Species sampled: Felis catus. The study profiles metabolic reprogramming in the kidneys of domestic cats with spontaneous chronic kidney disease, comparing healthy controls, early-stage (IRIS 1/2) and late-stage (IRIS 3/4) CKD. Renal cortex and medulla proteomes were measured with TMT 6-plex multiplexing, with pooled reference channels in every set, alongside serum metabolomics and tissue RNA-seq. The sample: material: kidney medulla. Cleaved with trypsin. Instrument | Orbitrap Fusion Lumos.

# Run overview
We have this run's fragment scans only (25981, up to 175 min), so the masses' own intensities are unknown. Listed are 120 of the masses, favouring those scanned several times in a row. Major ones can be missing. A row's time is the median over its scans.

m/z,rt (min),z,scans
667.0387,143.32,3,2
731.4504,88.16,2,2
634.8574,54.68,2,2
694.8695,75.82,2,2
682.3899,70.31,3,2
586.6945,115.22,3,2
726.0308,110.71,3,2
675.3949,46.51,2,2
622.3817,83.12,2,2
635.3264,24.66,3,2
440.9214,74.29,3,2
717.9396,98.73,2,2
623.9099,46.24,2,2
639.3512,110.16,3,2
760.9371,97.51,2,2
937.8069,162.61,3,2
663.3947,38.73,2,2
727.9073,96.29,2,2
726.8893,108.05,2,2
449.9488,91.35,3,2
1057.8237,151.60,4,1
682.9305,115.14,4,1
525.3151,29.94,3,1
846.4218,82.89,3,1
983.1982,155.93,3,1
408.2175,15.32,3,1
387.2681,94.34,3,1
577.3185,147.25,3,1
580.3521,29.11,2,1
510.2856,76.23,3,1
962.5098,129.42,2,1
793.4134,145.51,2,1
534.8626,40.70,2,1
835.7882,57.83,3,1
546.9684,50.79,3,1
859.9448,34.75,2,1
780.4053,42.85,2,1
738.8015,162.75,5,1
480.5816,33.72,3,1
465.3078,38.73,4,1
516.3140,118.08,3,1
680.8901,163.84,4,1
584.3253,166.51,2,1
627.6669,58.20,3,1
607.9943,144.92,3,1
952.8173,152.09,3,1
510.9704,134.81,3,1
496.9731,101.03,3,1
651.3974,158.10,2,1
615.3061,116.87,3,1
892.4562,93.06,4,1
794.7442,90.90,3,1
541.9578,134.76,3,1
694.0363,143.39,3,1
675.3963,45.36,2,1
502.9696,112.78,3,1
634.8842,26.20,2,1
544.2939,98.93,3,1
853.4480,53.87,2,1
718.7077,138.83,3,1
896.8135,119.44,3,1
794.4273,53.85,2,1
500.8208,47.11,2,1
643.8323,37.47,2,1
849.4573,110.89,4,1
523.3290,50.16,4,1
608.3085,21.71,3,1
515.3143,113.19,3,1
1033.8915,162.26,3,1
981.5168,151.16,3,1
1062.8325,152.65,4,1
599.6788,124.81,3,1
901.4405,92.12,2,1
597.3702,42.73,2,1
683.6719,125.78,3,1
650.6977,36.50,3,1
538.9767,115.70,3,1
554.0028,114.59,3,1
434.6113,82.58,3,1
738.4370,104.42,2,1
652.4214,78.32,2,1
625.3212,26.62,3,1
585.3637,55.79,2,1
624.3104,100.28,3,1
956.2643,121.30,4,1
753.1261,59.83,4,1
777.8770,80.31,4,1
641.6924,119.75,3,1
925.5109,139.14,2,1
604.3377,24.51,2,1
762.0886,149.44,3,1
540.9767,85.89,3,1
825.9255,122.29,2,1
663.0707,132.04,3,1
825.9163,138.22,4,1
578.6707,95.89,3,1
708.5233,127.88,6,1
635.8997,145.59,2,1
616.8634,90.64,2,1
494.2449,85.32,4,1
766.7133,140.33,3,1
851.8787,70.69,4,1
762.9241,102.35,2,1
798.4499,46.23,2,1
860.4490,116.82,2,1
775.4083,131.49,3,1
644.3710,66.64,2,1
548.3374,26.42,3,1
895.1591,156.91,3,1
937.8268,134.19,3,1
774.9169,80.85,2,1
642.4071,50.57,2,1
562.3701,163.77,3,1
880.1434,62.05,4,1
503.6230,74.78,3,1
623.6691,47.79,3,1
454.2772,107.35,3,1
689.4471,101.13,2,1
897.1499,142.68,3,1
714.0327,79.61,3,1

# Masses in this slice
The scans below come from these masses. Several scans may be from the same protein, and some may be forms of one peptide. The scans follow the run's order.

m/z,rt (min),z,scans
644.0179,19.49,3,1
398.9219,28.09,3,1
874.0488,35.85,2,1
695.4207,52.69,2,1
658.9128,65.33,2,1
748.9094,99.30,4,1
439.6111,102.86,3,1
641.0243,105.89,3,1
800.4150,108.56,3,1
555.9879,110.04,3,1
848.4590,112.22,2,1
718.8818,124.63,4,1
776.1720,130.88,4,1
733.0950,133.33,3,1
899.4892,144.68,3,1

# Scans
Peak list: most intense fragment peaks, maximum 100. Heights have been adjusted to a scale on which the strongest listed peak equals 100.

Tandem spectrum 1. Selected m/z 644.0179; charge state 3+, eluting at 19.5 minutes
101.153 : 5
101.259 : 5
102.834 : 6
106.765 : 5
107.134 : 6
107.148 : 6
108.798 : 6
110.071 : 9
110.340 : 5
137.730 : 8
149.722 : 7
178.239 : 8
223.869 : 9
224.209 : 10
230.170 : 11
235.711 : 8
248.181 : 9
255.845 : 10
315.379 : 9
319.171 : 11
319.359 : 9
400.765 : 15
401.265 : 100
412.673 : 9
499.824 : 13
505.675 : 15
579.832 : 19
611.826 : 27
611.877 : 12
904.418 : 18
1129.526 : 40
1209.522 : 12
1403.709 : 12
Proposed peptide: [TMT6plex]-K[TMT6plex]VDPQPQSTGDGSR, 60%
Source protein: Trans-golgi network protein 2 (EPS15L1, A0ABI7W0I8), if the peptide is right
Peak labels:
319.171 → y3
904.418 → y9
1129.526 → y11
401.265 → b3^2
230.170 → intact tag

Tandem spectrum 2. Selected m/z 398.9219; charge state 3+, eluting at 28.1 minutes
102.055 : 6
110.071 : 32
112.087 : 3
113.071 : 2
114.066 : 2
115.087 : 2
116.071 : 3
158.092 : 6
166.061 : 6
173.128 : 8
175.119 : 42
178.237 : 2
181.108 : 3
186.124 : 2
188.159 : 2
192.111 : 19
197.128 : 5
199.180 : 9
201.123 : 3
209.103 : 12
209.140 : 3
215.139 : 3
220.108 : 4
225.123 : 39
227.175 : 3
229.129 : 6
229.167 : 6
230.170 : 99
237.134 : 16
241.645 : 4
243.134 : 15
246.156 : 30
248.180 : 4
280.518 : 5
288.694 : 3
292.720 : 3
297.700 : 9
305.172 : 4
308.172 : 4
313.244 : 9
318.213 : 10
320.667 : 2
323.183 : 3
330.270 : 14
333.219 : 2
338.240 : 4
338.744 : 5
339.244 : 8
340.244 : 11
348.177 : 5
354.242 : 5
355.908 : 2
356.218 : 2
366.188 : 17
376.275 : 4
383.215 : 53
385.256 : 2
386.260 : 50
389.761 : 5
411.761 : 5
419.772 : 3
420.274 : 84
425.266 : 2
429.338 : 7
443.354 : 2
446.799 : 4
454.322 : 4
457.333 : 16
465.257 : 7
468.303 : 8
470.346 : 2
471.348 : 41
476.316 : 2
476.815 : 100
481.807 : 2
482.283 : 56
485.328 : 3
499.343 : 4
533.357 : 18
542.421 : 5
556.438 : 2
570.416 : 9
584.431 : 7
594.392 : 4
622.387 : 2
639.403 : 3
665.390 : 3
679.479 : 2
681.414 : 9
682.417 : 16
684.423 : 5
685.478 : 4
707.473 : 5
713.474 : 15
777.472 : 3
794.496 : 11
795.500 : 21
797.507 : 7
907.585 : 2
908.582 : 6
Proposed peptide: [Acetyl]-SILK[TMT6plex]VHAR, 99%
Source protein: phosphopyruvate hydratase (ENO1, A0ABI8AHC4)
Peak labels:
175.119 → y1
246.156 → y2
383.215 → y3
192.111 → y3^2
482.283 → y4
241.645 → y4^2
420.274 → y5^2
280.518 → y5^3
476.815 → y6^2
318.213 → y6^3
533.357 → y7^2
355.908 → y7^3
243.134 → b2
356.218 → b3
713.474 → b4
158.092 → y1-NH3
229.129 → y2-NH3
366.188 → y3-NH3
465.257 → y4-NH3
411.761 → y5-NH3^2
468.303 → y6-NH3^2
225.123 → b2-H2O
102.055 → a1
215.139 → a2
685.478 → a4
181.108 → int HA-CO
199.180 → int IL-CO
209.103 → int HA
209.140 → int VH-CO
227.175 → int IL
237.134 → int VH
308.172 → int VHA
429.338 → int K[TMT6plex]V-CO
443.354 → int LK[TMT6plex]-CO
457.333 → int K[TMT6plex]V
471.348 → int LK[TMT6plex]
570.416 → int LK[TMT6plex]V
584.431 → int ILK[TMT6plex]
594.392 → int K[TMT6plex]VH
707.473 → int LK[TMT6plex]VH
110.071 → imm H
112.087 → imm R-NH3
230.170 → intact tag

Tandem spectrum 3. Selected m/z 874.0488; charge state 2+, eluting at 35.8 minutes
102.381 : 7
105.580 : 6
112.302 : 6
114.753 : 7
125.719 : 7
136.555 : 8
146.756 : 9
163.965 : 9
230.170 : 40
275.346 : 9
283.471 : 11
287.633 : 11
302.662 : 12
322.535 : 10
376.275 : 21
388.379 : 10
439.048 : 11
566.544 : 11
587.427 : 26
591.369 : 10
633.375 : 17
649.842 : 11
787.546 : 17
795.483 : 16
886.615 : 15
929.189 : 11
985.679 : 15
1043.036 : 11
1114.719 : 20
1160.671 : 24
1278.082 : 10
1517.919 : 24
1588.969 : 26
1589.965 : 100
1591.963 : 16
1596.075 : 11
Proposed peptide: [TMT6plex]-K[TMT6plex]LSVVEQEK[TMT6plex], 99%
Source protein: phosphopyruvate hydratase (ENO1, A0ABI8AHC4)
Peak labels:
376.275 → y1
633.375 → y3
1160.671 → y8
587.427 → b1
787.546 → b3
886.615 → b4
985.679 → b5
1114.719 → b6
230.170 → intact tag

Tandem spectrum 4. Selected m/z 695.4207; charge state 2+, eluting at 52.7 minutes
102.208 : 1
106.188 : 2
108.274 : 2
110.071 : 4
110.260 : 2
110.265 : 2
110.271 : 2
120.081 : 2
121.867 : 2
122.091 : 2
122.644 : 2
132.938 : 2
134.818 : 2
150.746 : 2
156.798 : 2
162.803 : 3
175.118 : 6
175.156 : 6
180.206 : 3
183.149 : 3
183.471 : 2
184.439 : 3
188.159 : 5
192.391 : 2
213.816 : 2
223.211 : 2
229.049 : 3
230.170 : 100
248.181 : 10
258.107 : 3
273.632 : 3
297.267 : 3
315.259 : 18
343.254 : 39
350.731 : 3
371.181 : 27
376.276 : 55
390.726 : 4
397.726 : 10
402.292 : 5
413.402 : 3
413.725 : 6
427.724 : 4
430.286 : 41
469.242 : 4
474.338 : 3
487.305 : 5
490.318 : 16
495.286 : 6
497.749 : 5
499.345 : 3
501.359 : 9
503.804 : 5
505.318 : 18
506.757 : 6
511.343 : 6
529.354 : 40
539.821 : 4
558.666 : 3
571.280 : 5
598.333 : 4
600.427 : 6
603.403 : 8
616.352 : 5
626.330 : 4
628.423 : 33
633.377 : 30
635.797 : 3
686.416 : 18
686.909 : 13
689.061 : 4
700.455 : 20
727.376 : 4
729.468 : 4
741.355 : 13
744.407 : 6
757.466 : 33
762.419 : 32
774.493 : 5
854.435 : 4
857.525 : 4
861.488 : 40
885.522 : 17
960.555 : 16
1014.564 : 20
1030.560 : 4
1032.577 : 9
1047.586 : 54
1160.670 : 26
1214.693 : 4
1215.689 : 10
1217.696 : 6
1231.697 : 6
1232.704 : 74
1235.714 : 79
Relative to scan 3, the neutral mass is about 357.26 Da lighter. The peaks in common include scan 3's y1 and y3. Moved by the same mass: scan 3's b3 to 430.286 (b2 here), b4 to 529.354 (b3 here), b5 to 628.423 (b4 here), b6 to 757.466 (b5 here).
Proposed peptide: [TMT6plex]-LSVVEQEK[TMT6plex], 99%
Source protein: phosphopyruvate hydratase (ENO1, A0ABI8AHC4)
Peak labels:
376.276 → y1
505.318 → y2
633.377 → y3
762.419 → y4
861.488 → y5
960.555 → y6
1047.586 → y7
343.254 → b1
430.286 → b2
529.354 → b3
628.423 → b4
757.466 → b5
885.522 → b6
1014.564 → b7
487.305 → y2-H2O
616.352 → y3-NH3
744.407 → y4-H2O
1030.560 → y7-NH3
511.343 → b3-H2O
315.259 → a1
402.292 → a2
501.359 → a3
600.427 → a4
729.468 → a5
857.525 → a6
686.416 → parent-H2O^2
686.909 → parent-NH3^2
258.107 → int EQ
230.170 → intact tag

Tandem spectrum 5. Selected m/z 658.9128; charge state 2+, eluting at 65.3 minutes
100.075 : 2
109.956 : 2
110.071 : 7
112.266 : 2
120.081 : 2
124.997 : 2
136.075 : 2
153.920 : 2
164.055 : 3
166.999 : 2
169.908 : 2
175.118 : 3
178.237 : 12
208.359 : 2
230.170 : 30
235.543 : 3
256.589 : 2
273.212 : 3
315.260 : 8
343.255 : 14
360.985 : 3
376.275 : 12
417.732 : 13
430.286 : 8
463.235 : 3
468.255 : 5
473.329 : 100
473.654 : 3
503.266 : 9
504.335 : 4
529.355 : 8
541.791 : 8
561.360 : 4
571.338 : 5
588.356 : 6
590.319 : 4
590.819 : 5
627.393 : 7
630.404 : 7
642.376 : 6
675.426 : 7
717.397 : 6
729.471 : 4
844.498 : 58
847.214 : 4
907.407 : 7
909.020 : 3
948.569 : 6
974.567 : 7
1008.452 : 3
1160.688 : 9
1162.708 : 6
Proposed peptide: [TMT6plex]-LSVTVDPK[TMT6plex], 99%
Source protein: Vigilin (HDLBP, A0ABI7XHM9)
Peak labels:
376.275 → y1
473.329 → y2
588.356 → y3
974.567 → y7
343.255 → b1
430.286 → b2
529.355 → b3
630.404 → b4
729.471 → b5
844.498 → b6
315.260 → a1
230.170 → intact tag

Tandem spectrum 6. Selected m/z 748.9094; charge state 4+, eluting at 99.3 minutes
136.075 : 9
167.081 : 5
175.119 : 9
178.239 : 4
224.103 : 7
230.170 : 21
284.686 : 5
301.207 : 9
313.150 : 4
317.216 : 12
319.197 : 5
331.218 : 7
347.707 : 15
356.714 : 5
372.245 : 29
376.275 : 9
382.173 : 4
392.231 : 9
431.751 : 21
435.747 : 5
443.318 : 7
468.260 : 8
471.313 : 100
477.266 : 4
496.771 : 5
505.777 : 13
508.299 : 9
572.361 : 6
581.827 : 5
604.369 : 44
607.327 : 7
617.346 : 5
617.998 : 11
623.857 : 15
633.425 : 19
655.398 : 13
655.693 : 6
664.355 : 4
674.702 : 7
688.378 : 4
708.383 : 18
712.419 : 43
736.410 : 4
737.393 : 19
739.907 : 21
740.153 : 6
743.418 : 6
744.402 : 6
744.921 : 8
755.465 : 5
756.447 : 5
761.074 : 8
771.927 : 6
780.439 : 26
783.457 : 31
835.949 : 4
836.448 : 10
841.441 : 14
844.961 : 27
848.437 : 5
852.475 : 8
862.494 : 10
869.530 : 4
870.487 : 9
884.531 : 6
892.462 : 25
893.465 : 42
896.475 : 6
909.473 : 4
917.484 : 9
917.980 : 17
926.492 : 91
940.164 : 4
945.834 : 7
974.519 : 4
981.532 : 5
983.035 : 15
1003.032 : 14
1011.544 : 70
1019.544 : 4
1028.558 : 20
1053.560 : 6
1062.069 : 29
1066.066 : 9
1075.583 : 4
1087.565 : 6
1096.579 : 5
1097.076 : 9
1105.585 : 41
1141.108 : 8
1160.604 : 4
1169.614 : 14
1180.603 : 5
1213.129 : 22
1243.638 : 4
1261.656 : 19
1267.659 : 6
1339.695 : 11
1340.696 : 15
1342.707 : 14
Proposed peptide: [TMT6plex]-AAVPSGASTGIYEALELRDNDK[TMT6plex]TR, 99%
Source protein: phosphopyruvate hydratase (ENO1, A0ABI8AHC4)
Peak labels:
175.119 → y1
633.425 → y3
317.216 → y3^2
862.494 → y5
431.751 → y5^2
623.857 → y8^2
688.378 → y9^2
744.921 → y10^2
780.439 → y11^2
844.961 → y12^2
926.492 → y13^2
617.998 → y13^3
983.035 → y14^2
655.693 → y14^3
1011.544 → y15^2
674.702 → y15^3
1062.069 → y16^2
708.383 → y16^3
1105.585 → y17^2
737.393 → y17^3
1141.108 → y18^2
761.074 → y18^3
1169.614 → y19^2
1213.129 → y20^2
1261.656 → y21^2
841.441 → y21^3
301.207 → b1
372.245 → b2
471.313 → b3
655.398 → b5
712.419 → b6
783.457 → b7
870.487 → b8
1028.558 → b10
1066.066 → b19^2
1180.603 → b21^2
940.164 → b23^3
736.410 → y10-NH3^2
771.927 → y11-NH3^2
835.949 → y12-H2O^2
836.448 → y12-NH3^2
917.484 → y13-H2O^2
917.980 → y13-NH3^2
974.519 → y14-NH3^2
1003.032 → y15-NH3^2
1053.560 → y16-NH3^2
1096.579 → y17-H2O^2
1097.076 → y17-NH3^2
1160.604 → y19-H2O^2
852.475 → b8-H2O
443.318 → a3
755.465 → a7
744.402 → parent-H2O^4
313.150 → int PSGA
136.075 → imm Y
230.170 → intact tag

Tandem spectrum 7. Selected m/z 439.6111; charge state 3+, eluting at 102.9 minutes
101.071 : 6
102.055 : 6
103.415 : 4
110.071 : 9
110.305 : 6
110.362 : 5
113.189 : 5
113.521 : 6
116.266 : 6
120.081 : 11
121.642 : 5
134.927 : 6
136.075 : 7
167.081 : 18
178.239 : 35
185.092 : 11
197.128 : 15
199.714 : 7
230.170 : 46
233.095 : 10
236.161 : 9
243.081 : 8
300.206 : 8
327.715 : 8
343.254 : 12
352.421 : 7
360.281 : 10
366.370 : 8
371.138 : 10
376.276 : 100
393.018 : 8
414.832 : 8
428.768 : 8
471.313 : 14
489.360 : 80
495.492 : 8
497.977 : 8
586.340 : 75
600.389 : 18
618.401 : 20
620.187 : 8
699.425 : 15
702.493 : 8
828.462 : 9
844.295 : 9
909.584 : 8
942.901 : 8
Proposed peptide: [TMT6plex]-LQDLELK[TMT6plex], 98%
Source protein: Vigilin (HDLBP, A0ABI7XHM9)
Peak labels:
376.276 → y1
489.360 → y2
618.401 → y3
343.254 → b1
471.313 → b2
586.340 → b3
699.425 → b4
828.462 → b5
600.389 → y3-H2O
101.071 → imm Q
102.055 → imm E
230.170 → intact tag

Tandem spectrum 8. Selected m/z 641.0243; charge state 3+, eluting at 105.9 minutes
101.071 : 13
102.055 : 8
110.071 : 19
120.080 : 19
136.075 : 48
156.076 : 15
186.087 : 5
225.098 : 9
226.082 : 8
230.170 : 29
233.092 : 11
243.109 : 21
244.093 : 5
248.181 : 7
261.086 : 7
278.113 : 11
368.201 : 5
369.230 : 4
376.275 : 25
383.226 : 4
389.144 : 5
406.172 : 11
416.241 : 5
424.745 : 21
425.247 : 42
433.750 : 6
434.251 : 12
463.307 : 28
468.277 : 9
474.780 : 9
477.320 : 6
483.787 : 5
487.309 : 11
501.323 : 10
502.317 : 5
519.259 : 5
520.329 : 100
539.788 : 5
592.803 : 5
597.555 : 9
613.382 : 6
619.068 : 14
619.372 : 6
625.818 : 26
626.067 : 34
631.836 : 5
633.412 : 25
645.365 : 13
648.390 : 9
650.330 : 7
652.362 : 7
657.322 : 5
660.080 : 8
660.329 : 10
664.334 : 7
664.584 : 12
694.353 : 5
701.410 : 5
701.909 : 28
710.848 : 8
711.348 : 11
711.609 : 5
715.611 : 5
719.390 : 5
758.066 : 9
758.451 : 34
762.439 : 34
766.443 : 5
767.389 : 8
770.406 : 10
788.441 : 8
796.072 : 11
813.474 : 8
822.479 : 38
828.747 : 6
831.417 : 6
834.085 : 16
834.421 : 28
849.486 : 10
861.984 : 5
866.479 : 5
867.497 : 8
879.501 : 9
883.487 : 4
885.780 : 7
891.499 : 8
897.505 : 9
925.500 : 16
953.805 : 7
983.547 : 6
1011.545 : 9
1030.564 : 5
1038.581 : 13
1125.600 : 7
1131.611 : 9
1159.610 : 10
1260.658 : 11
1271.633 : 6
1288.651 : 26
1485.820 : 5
Proposed peptide: YNQILRIEEELGSK[TMT6plex], 99%
Source protein: phosphopyruvate hydratase (ENO1, A0ABI8AHC4)
Peak labels:
376.275 → y1
463.307 → y2
520.329 → y3
633.412 → y4
891.499 → y6
645.365 → y9^2
701.909 → y10^2
758.451 → y11^2
822.479 → y12^2
879.501 → y13^2
278.113 → b2
406.172 → b3
519.259 → b4
788.441 → b6
1030.564 → b8
1159.610 → b9
1288.651 → b10
502.317 → y3-H2O
813.474 → y12-H2O^2
261.086 → b2-NH3
389.144 → b3-NH3
1271.633 → b10-NH3
1131.611 → a9
1260.658 → a10
101.071 → imm Q
102.055 → imm E
136.075 → imm Y
230.170 → intact tag

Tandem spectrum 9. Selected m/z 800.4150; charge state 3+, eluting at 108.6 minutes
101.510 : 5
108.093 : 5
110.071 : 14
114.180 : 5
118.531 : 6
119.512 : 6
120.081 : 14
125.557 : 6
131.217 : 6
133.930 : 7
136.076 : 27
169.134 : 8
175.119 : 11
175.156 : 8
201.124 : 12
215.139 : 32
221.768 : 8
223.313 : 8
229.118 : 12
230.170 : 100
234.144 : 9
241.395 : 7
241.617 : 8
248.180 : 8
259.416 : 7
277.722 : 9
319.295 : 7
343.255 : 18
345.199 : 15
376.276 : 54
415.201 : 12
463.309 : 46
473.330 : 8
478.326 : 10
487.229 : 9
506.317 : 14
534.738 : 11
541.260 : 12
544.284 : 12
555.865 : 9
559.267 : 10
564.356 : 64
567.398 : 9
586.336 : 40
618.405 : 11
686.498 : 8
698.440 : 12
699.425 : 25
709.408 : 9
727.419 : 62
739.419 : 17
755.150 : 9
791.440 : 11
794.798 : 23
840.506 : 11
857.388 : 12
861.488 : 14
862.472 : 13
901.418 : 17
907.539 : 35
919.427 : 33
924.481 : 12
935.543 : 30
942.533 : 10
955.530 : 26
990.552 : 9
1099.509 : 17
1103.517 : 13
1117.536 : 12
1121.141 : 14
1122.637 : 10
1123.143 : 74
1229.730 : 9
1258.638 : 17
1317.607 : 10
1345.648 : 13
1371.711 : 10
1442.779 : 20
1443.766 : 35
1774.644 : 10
Proposed peptide: EIFDSRGNPTVEVDLYTSK[TMT6plex], 99%
Source protein: phosphopyruvate hydratase (ENO1, A0ABI8AHC4)
Peak labels:
376.276 → y1
463.309 → y2
564.356 → y3
727.419 → y4
840.506 → y5
955.530 → y6
919.427 → b8
1117.536 → b10
559.267 → b10^2
1345.648 → b12
709.408 → y4-H2O
901.418 → b8-H2O
1099.509 → b10-H2O
215.139 → a2
120.081 → imm F
136.076 → imm Y
230.170 → intact tag

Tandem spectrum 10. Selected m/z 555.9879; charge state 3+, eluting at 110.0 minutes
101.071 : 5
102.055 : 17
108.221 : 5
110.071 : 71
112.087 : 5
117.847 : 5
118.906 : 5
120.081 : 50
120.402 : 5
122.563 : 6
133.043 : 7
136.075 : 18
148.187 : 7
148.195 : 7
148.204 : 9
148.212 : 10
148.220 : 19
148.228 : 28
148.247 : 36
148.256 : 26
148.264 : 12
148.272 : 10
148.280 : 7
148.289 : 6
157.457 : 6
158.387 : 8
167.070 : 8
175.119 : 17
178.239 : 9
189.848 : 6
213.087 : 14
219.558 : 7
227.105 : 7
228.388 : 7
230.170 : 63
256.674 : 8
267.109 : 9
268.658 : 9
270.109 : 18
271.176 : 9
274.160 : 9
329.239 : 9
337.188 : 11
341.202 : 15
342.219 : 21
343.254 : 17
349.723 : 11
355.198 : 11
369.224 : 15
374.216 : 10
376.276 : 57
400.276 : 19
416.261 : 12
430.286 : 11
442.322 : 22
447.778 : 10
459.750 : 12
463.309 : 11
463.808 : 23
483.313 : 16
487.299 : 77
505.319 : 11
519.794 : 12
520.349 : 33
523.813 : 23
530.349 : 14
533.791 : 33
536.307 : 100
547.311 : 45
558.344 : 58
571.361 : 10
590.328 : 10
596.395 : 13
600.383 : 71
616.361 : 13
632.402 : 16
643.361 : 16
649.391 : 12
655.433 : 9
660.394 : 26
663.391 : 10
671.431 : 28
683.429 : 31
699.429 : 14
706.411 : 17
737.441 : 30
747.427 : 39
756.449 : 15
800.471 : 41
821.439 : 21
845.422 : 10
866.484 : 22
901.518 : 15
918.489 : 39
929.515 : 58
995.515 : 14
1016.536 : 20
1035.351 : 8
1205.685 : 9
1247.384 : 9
Proposed peptide: [TMT6plex]-LSQLEEHLAQLR, 99%
Source protein: Nuclear mitotic apparatus protein 1 N-terminal hook domain-containing protein (NUMA1, A0ABI8A9V2)
Peak labels:
175.119 → y1
416.261 → y3
487.299 → y4
600.383 → y5
737.441 → y6
369.224 → y6^2
866.484 → y7
343.254 → b1
430.286 → b2
558.344 → b3
671.431 → b4
800.471 → b5
929.515 → b6
533.791 → b7^2
590.328 → b8^2
271.176 → y2-NH3
530.349 → a3
901.518 → a6
101.071 → imm Q
102.055 → imm E
110.071 → imm H
112.087 → imm R-NH3
230.170 → intact tag
Likely also present: [TMT6plex]-LGM[Oxidation]LSPDGIC[Carbamidomethyl]K[TMT6plex]/3 at m/z 555.64, with y1 376.276, b2 400.276, y2 536.307, b3 547.311, y3 649.391, b4 660.394, y4 706.411, b5 747.427, y5 821.439, y6 918.489

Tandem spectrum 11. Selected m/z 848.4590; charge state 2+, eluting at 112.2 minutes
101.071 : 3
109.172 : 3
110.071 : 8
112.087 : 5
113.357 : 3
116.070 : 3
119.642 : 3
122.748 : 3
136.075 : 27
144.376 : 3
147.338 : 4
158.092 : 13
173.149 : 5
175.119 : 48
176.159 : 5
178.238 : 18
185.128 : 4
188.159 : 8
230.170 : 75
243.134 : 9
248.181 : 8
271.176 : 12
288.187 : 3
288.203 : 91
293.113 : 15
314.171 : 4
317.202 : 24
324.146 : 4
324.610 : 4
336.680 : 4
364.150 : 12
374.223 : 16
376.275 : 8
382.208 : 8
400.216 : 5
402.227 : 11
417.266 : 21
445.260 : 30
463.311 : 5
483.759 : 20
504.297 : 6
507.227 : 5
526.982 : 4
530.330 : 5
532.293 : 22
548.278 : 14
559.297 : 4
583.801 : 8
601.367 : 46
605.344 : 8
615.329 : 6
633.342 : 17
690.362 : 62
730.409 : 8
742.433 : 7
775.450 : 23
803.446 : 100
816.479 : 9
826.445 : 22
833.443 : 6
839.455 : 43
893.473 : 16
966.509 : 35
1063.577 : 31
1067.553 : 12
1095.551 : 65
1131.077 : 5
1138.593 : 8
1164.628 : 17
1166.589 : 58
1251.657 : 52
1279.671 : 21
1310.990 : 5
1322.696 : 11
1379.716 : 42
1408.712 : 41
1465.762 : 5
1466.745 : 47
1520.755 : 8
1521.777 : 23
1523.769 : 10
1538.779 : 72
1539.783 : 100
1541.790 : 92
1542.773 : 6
Proposed peptide: [TMT6plex]-SGASTGIYEALELR, 99%
Source protein: phosphopyruvate hydratase (ENO1, A0ABI8AHC4)
Peak labels:
175.119 → y1
288.203 → y2
530.330 → y4
601.367 → y5
730.409 → y6
893.473 → y7
1063.577 → y9
1164.628 → y10
1251.657 → y11
1322.696 → y12
1379.716 → y13
317.202 → b1
374.223 → b2
445.260 → b3
532.293 → b4
633.342 → b5
690.362 → b6
803.446 → b7
966.509 → b8
1095.551 → b9
1166.589 → b10
1279.671 → b11
1408.712 → b12
158.092 → y1-NH3
271.176 → y2-NH3
400.216 → y3-NH3
615.329 → b5-H2O
417.266 → a3
504.297 → a4
605.344 → a5
775.450 → a7
1067.553 → a9
1138.593 → a10
839.455 → parent-H2O^2
185.128 → int AL
243.134 → int LE
293.113 → int YE
314.171 → int EAL
364.150 → int YEA
112.087 → imm R-NH3
136.075 → imm Y
230.170 → intact tag

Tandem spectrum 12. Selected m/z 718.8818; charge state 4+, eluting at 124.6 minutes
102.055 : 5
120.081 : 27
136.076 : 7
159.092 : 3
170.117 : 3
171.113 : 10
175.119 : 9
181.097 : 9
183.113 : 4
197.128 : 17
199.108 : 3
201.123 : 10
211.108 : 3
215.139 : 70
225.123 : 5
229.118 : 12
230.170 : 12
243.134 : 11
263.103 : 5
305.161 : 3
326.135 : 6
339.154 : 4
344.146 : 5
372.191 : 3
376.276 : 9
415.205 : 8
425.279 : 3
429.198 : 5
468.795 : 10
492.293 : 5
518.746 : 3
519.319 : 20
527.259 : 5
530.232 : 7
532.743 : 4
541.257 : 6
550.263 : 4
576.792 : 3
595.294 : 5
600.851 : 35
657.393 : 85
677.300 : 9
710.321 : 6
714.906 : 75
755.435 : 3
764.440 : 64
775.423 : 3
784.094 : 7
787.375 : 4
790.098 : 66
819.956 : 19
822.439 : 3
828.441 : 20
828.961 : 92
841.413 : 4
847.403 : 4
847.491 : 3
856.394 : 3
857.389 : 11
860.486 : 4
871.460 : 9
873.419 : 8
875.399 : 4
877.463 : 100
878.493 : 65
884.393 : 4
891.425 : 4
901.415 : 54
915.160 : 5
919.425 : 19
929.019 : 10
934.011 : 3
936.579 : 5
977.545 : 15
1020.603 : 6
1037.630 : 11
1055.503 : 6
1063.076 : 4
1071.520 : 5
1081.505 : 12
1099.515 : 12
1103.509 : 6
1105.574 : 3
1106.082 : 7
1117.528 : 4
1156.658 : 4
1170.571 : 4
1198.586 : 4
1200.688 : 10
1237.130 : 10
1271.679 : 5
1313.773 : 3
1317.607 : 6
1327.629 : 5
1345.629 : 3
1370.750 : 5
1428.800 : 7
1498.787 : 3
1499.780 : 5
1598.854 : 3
Compared with scan 9, the neutral mass is about 473.27 Da heavier. Shared peaks include that scan's b8, b10 and b12. Shifted by that mass: that scan's y2 to 936.579 (y6 here), y3 to 1037.630 (y7 here), y4 to 1200.688 (y8 here), y5 to 1313.773 (y9 here), y6 to 1428.800 (y10 here).
Proposed peptide: EIFDSRGNPTVEVDLYTSK[TMT6plex]GLFR, 99%
Source protein: phosphopyruvate hydratase (ENO1, A0ABI8AHC4)
Peak labels:
175.119 → y1
492.293 → y4
425.279 → y5^2
936.579 → y6
468.795 → y6^2
1037.630 → y7
519.319 → y7^2
1200.688 → y8
600.851 → y8^2
1313.773 → y9
657.393 → y9^2
1428.800 → y10
714.906 → y10^2
764.440 → y11^2
828.961 → y12^2
878.493 → y13^2
929.019 → y14^2
977.545 → y15^2
1063.076 → y17^2
790.098 → y19^3
828.441 → y20^3
877.463 → y21^3
915.160 → y22^3
243.134 → b2
919.425 → b8
1117.528 → b10
1345.629 → b12
305.161 → y2-NH3
1020.603 → y7-NH3
755.435 → y11-H2O^2
819.956 → y12-H2O^2
225.123 → b2-H2O
372.191 → b3-H2O
787.375 → b7-H2O
901.415 → b8-H2O
1099.515 → b10-H2O
550.263 → b10-H2O^2
1198.586 → b11-H2O
1327.629 → b12-H2O
102.055 → a1
215.139 → a2
891.425 → a8
171.113 → int GL
181.097 → int PT-H2O
183.113 → int TV-H2O
199.108 → int PT
201.123 → int TV
211.108 → int VE-H2O
229.118 → int VE
263.103 → int FD
326.135 → int EVD-H2O
344.146 → int EVD
415.205 → int SRGN
120.081 → imm F
136.076 → imm Y
230.170 → intact tag

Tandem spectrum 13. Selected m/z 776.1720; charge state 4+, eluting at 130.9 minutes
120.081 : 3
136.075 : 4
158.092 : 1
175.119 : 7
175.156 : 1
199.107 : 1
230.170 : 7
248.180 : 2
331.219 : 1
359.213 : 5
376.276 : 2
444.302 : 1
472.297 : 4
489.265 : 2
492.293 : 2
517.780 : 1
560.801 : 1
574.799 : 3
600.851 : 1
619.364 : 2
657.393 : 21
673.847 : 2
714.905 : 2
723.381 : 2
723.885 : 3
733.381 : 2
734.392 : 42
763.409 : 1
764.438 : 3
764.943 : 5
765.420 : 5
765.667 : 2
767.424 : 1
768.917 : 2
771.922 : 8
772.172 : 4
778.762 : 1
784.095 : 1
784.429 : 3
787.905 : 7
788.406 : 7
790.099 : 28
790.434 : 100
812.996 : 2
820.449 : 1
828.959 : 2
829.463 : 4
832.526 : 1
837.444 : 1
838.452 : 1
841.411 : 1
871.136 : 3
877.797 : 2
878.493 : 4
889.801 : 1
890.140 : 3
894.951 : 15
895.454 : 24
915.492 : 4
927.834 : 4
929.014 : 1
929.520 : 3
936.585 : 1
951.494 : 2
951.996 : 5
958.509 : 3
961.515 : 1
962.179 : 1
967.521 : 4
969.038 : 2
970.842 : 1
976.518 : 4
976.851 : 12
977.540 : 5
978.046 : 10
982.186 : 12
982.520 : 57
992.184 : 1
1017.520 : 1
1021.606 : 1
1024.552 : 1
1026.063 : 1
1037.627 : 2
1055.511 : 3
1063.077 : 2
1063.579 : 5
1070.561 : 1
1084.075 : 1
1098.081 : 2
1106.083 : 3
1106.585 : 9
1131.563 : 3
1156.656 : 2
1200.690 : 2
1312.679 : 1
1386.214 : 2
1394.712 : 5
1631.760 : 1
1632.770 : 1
Against scan 12, the neutral mass is about 229.16 Da heavier. Shared peaks include scan 12's y9^2, y10^2, y11^2, y12^2, y13^2, y14^2, y17^2 and y19^3. Moved by the same mass: that scan's b2 to 472.297.
Proposed peptide: [TMT6plex]-EIFDSRGNPTVEVDLYTSK[TMT6plex]GLFR, 99%
Source protein: phosphopyruvate hydratase (ENO1, A0ABI8AHC4)
Peak labels:
175.119 → y1
492.293 → y4
936.585 → y6
1037.627 → y7
1200.690 → y8
600.851 → y8^2
657.393 → y9^2
714.905 → y10^2
764.438 → y11^2
828.959 → y12^2
878.493 → y13^2
929.014 → y14^2
1063.077 → y17^2
790.099 → y19^3
359.213 → b1
472.297 → b2
619.364 → b3
734.392 → b4
489.265 → b6^2
517.780 → b7^2
574.799 → b8^2
673.847 → b10^2
723.381 → b11^2
787.905 → b12^2
837.444 → b13^2
894.951 → b14^2
951.494 → b15^2
889.801 → b20^3
976.518 → b22^3
158.092 → y1-NH3
832.526 → y5-NH3
820.449 → y12-NH3^2
969.038 → y15-NH3^2
1026.063 → y16-NH3^2
1017.520 → b7-NH3
1131.563 → b8-NH3
331.219 → a1
444.302 → a2
771.922 → parent-NH3^4
120.081 → imm F
136.075 → imm Y
230.170 → intact tag
723.885 → b11^2 isotope
764.943 → y11^2 isotope
772.172 → parent-NH3^4 isotope
788.406 → b12^2 isotope
890.140 → b20^3 isotope
895.454 → b14^2 isotope
951.996 → b15^2 isotope
976.851 → b22^3 isotope

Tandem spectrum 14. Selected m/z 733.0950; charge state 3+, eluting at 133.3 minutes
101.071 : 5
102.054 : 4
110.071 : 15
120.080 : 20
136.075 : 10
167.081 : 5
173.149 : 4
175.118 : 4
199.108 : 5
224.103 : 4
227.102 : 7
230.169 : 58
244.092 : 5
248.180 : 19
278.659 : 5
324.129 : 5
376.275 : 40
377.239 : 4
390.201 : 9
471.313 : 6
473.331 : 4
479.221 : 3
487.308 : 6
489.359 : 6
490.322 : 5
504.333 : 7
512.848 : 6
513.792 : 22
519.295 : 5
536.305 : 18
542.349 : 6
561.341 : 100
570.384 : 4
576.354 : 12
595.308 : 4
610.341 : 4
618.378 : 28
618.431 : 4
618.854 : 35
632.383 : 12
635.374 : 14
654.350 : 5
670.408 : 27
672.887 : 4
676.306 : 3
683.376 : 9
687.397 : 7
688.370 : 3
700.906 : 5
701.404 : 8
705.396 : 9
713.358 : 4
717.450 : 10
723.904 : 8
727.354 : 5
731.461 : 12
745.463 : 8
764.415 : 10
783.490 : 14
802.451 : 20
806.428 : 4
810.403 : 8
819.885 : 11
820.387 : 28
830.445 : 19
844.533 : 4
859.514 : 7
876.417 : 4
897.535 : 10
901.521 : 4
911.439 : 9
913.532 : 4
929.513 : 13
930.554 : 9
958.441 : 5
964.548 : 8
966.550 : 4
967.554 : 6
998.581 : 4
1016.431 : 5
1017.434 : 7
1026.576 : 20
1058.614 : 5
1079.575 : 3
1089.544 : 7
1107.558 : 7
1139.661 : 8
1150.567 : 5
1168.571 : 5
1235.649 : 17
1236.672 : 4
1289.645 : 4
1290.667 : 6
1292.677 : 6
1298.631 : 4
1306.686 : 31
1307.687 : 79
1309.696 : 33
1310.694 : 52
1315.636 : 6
Proposed peptide: [TMT6plex]-LQAQLNELQAQLNQK[TMT6plex], 99%
Source protein: Nuclear mitotic apparatus protein 1 N-terminal hook domain-containing protein (NUMA1, A0ABI8A9V2)
Peak labels:
376.275 → y1
504.333 → y2
618.378 → y3
731.461 → y4
859.514 → y5
930.554 → y6
1058.614 → y7
471.313 → b2
542.349 → b3
670.408 → b4
783.490 → b5
897.535 → b6
1026.576 → b7
1139.661 → b8
487.308 → y2-NH3
913.532 → y6-NH3
998.581 → a7
101.071 → imm Q
102.054 → imm E
230.169 → intact tag

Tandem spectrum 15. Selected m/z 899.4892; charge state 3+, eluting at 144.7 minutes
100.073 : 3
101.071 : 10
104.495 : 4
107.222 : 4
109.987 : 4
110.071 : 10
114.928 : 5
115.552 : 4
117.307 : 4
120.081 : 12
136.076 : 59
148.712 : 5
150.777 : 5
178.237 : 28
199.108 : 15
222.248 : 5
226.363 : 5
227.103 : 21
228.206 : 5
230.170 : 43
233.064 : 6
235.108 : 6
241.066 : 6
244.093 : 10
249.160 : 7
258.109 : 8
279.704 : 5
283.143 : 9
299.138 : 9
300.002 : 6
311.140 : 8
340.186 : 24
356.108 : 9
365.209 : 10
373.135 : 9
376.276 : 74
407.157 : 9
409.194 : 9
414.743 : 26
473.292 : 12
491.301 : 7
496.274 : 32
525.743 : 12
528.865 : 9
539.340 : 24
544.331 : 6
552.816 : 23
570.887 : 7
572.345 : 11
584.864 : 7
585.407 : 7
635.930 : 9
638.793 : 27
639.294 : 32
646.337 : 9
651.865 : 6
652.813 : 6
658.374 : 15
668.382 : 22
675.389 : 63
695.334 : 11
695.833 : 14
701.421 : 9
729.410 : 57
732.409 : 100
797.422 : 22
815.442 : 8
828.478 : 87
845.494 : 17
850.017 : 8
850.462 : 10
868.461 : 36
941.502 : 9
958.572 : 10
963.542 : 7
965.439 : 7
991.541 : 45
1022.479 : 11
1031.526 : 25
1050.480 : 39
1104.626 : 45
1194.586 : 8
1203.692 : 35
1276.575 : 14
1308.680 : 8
Proposed peptide: [TMT6plex]-GSVAGGAVYLVYDQELLGPSDK[TMT6plex], 99%
Source protein: MICOS complex subunit MIC13 (A0ABI7ZTI4)
Peak labels:
376.276 → y1
491.301 → y2
675.389 → y4
732.409 → y5
845.494 → y6
958.572 → y7
473.292 → b3
544.331 → b4
658.374 → b6
729.410 → b7
828.478 → b8
991.541 → b9
1104.626 → b10
1203.692 → b11
963.542 → a9
244.093 → int DQ
258.109 → int QE
373.135 → int DQE
407.157 → int YDQ
101.071 → imm Q
136.076 → imm Y
230.170 → intact tag

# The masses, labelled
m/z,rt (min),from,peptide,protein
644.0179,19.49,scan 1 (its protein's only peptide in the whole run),[TMT6plex]-K[TMT6plex]VDPQPQSTGDGSR (uncertain),"EPS15L1, if the peptide is right (rests on one peptide)"
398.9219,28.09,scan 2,[Acetyl]-SILK[TMT6plex]VHAR,ENO1
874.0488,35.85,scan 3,[TMT6plex]-K[TMT6plex]LSVVEQEK[TMT6plex],ENO1
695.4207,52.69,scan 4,[TMT6plex]-LSVVEQEK[TMT6plex],ENO1
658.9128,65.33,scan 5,[TMT6plex]-LSVTVDPK[TMT6plex],HDLBP
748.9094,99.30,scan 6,[TMT6plex]-AAVPSGASTGIYEALELRDNDK[TMT6plex]TR,ENO1
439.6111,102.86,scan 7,[TMT6plex]-LQDLELK[TMT6plex],HDLBP
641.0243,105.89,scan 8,YNQILRIEEELGSK[TMT6plex],ENO1
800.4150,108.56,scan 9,EIFDSRGNPTVEVDLYTSK[TMT6plex],ENO1
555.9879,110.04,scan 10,[TMT6plex]-LSQLEEHLAQLR,NUMA1
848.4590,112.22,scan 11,[TMT6plex]-SGASTGIYEALELR,ENO1
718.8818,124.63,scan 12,EIFDSRGNPTVEVDLYTSK[TMT6plex]GLFR,ENO1
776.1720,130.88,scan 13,[TMT6plex]-EIFDSRGNPTVEVDLYTSK[TMT6plex]GLFR,ENO1
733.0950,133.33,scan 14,[TMT6plex]-LQAQLNELQAQLNQK[TMT6plex],NUMA1
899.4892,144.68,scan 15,[TMT6plex]-GSVAGGAVYLVYDQELLGPSDK[TMT6plex],MICOS complex subunit MIC13 (A0ABI7ZTI4)

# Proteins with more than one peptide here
- Scans 2, 3, 4, 6, 8, 9, 11, 12 and 13: 8 peptides of phosphopyruvate hydratase (ENO1, A0ABI8AHC4). These scans cover residues 2-56, 81-89 and 407-420 of its 438 residues.
- Scans 5 and 7: 2 peptides of Vigilin (HDLBP, A0ABI7XHM9). These scans cover residues 173-179 and 1055-1062 of its 1268 residues.
- Scans 10 and 14: 2 peptides of Nuclear mitotic apparatus protein 1 N-terminal hook domain-containing protein (NUMA1, A0ABI8A9V2). These scans cover residues 386-397 and 1596-1610 of its 2124 residues.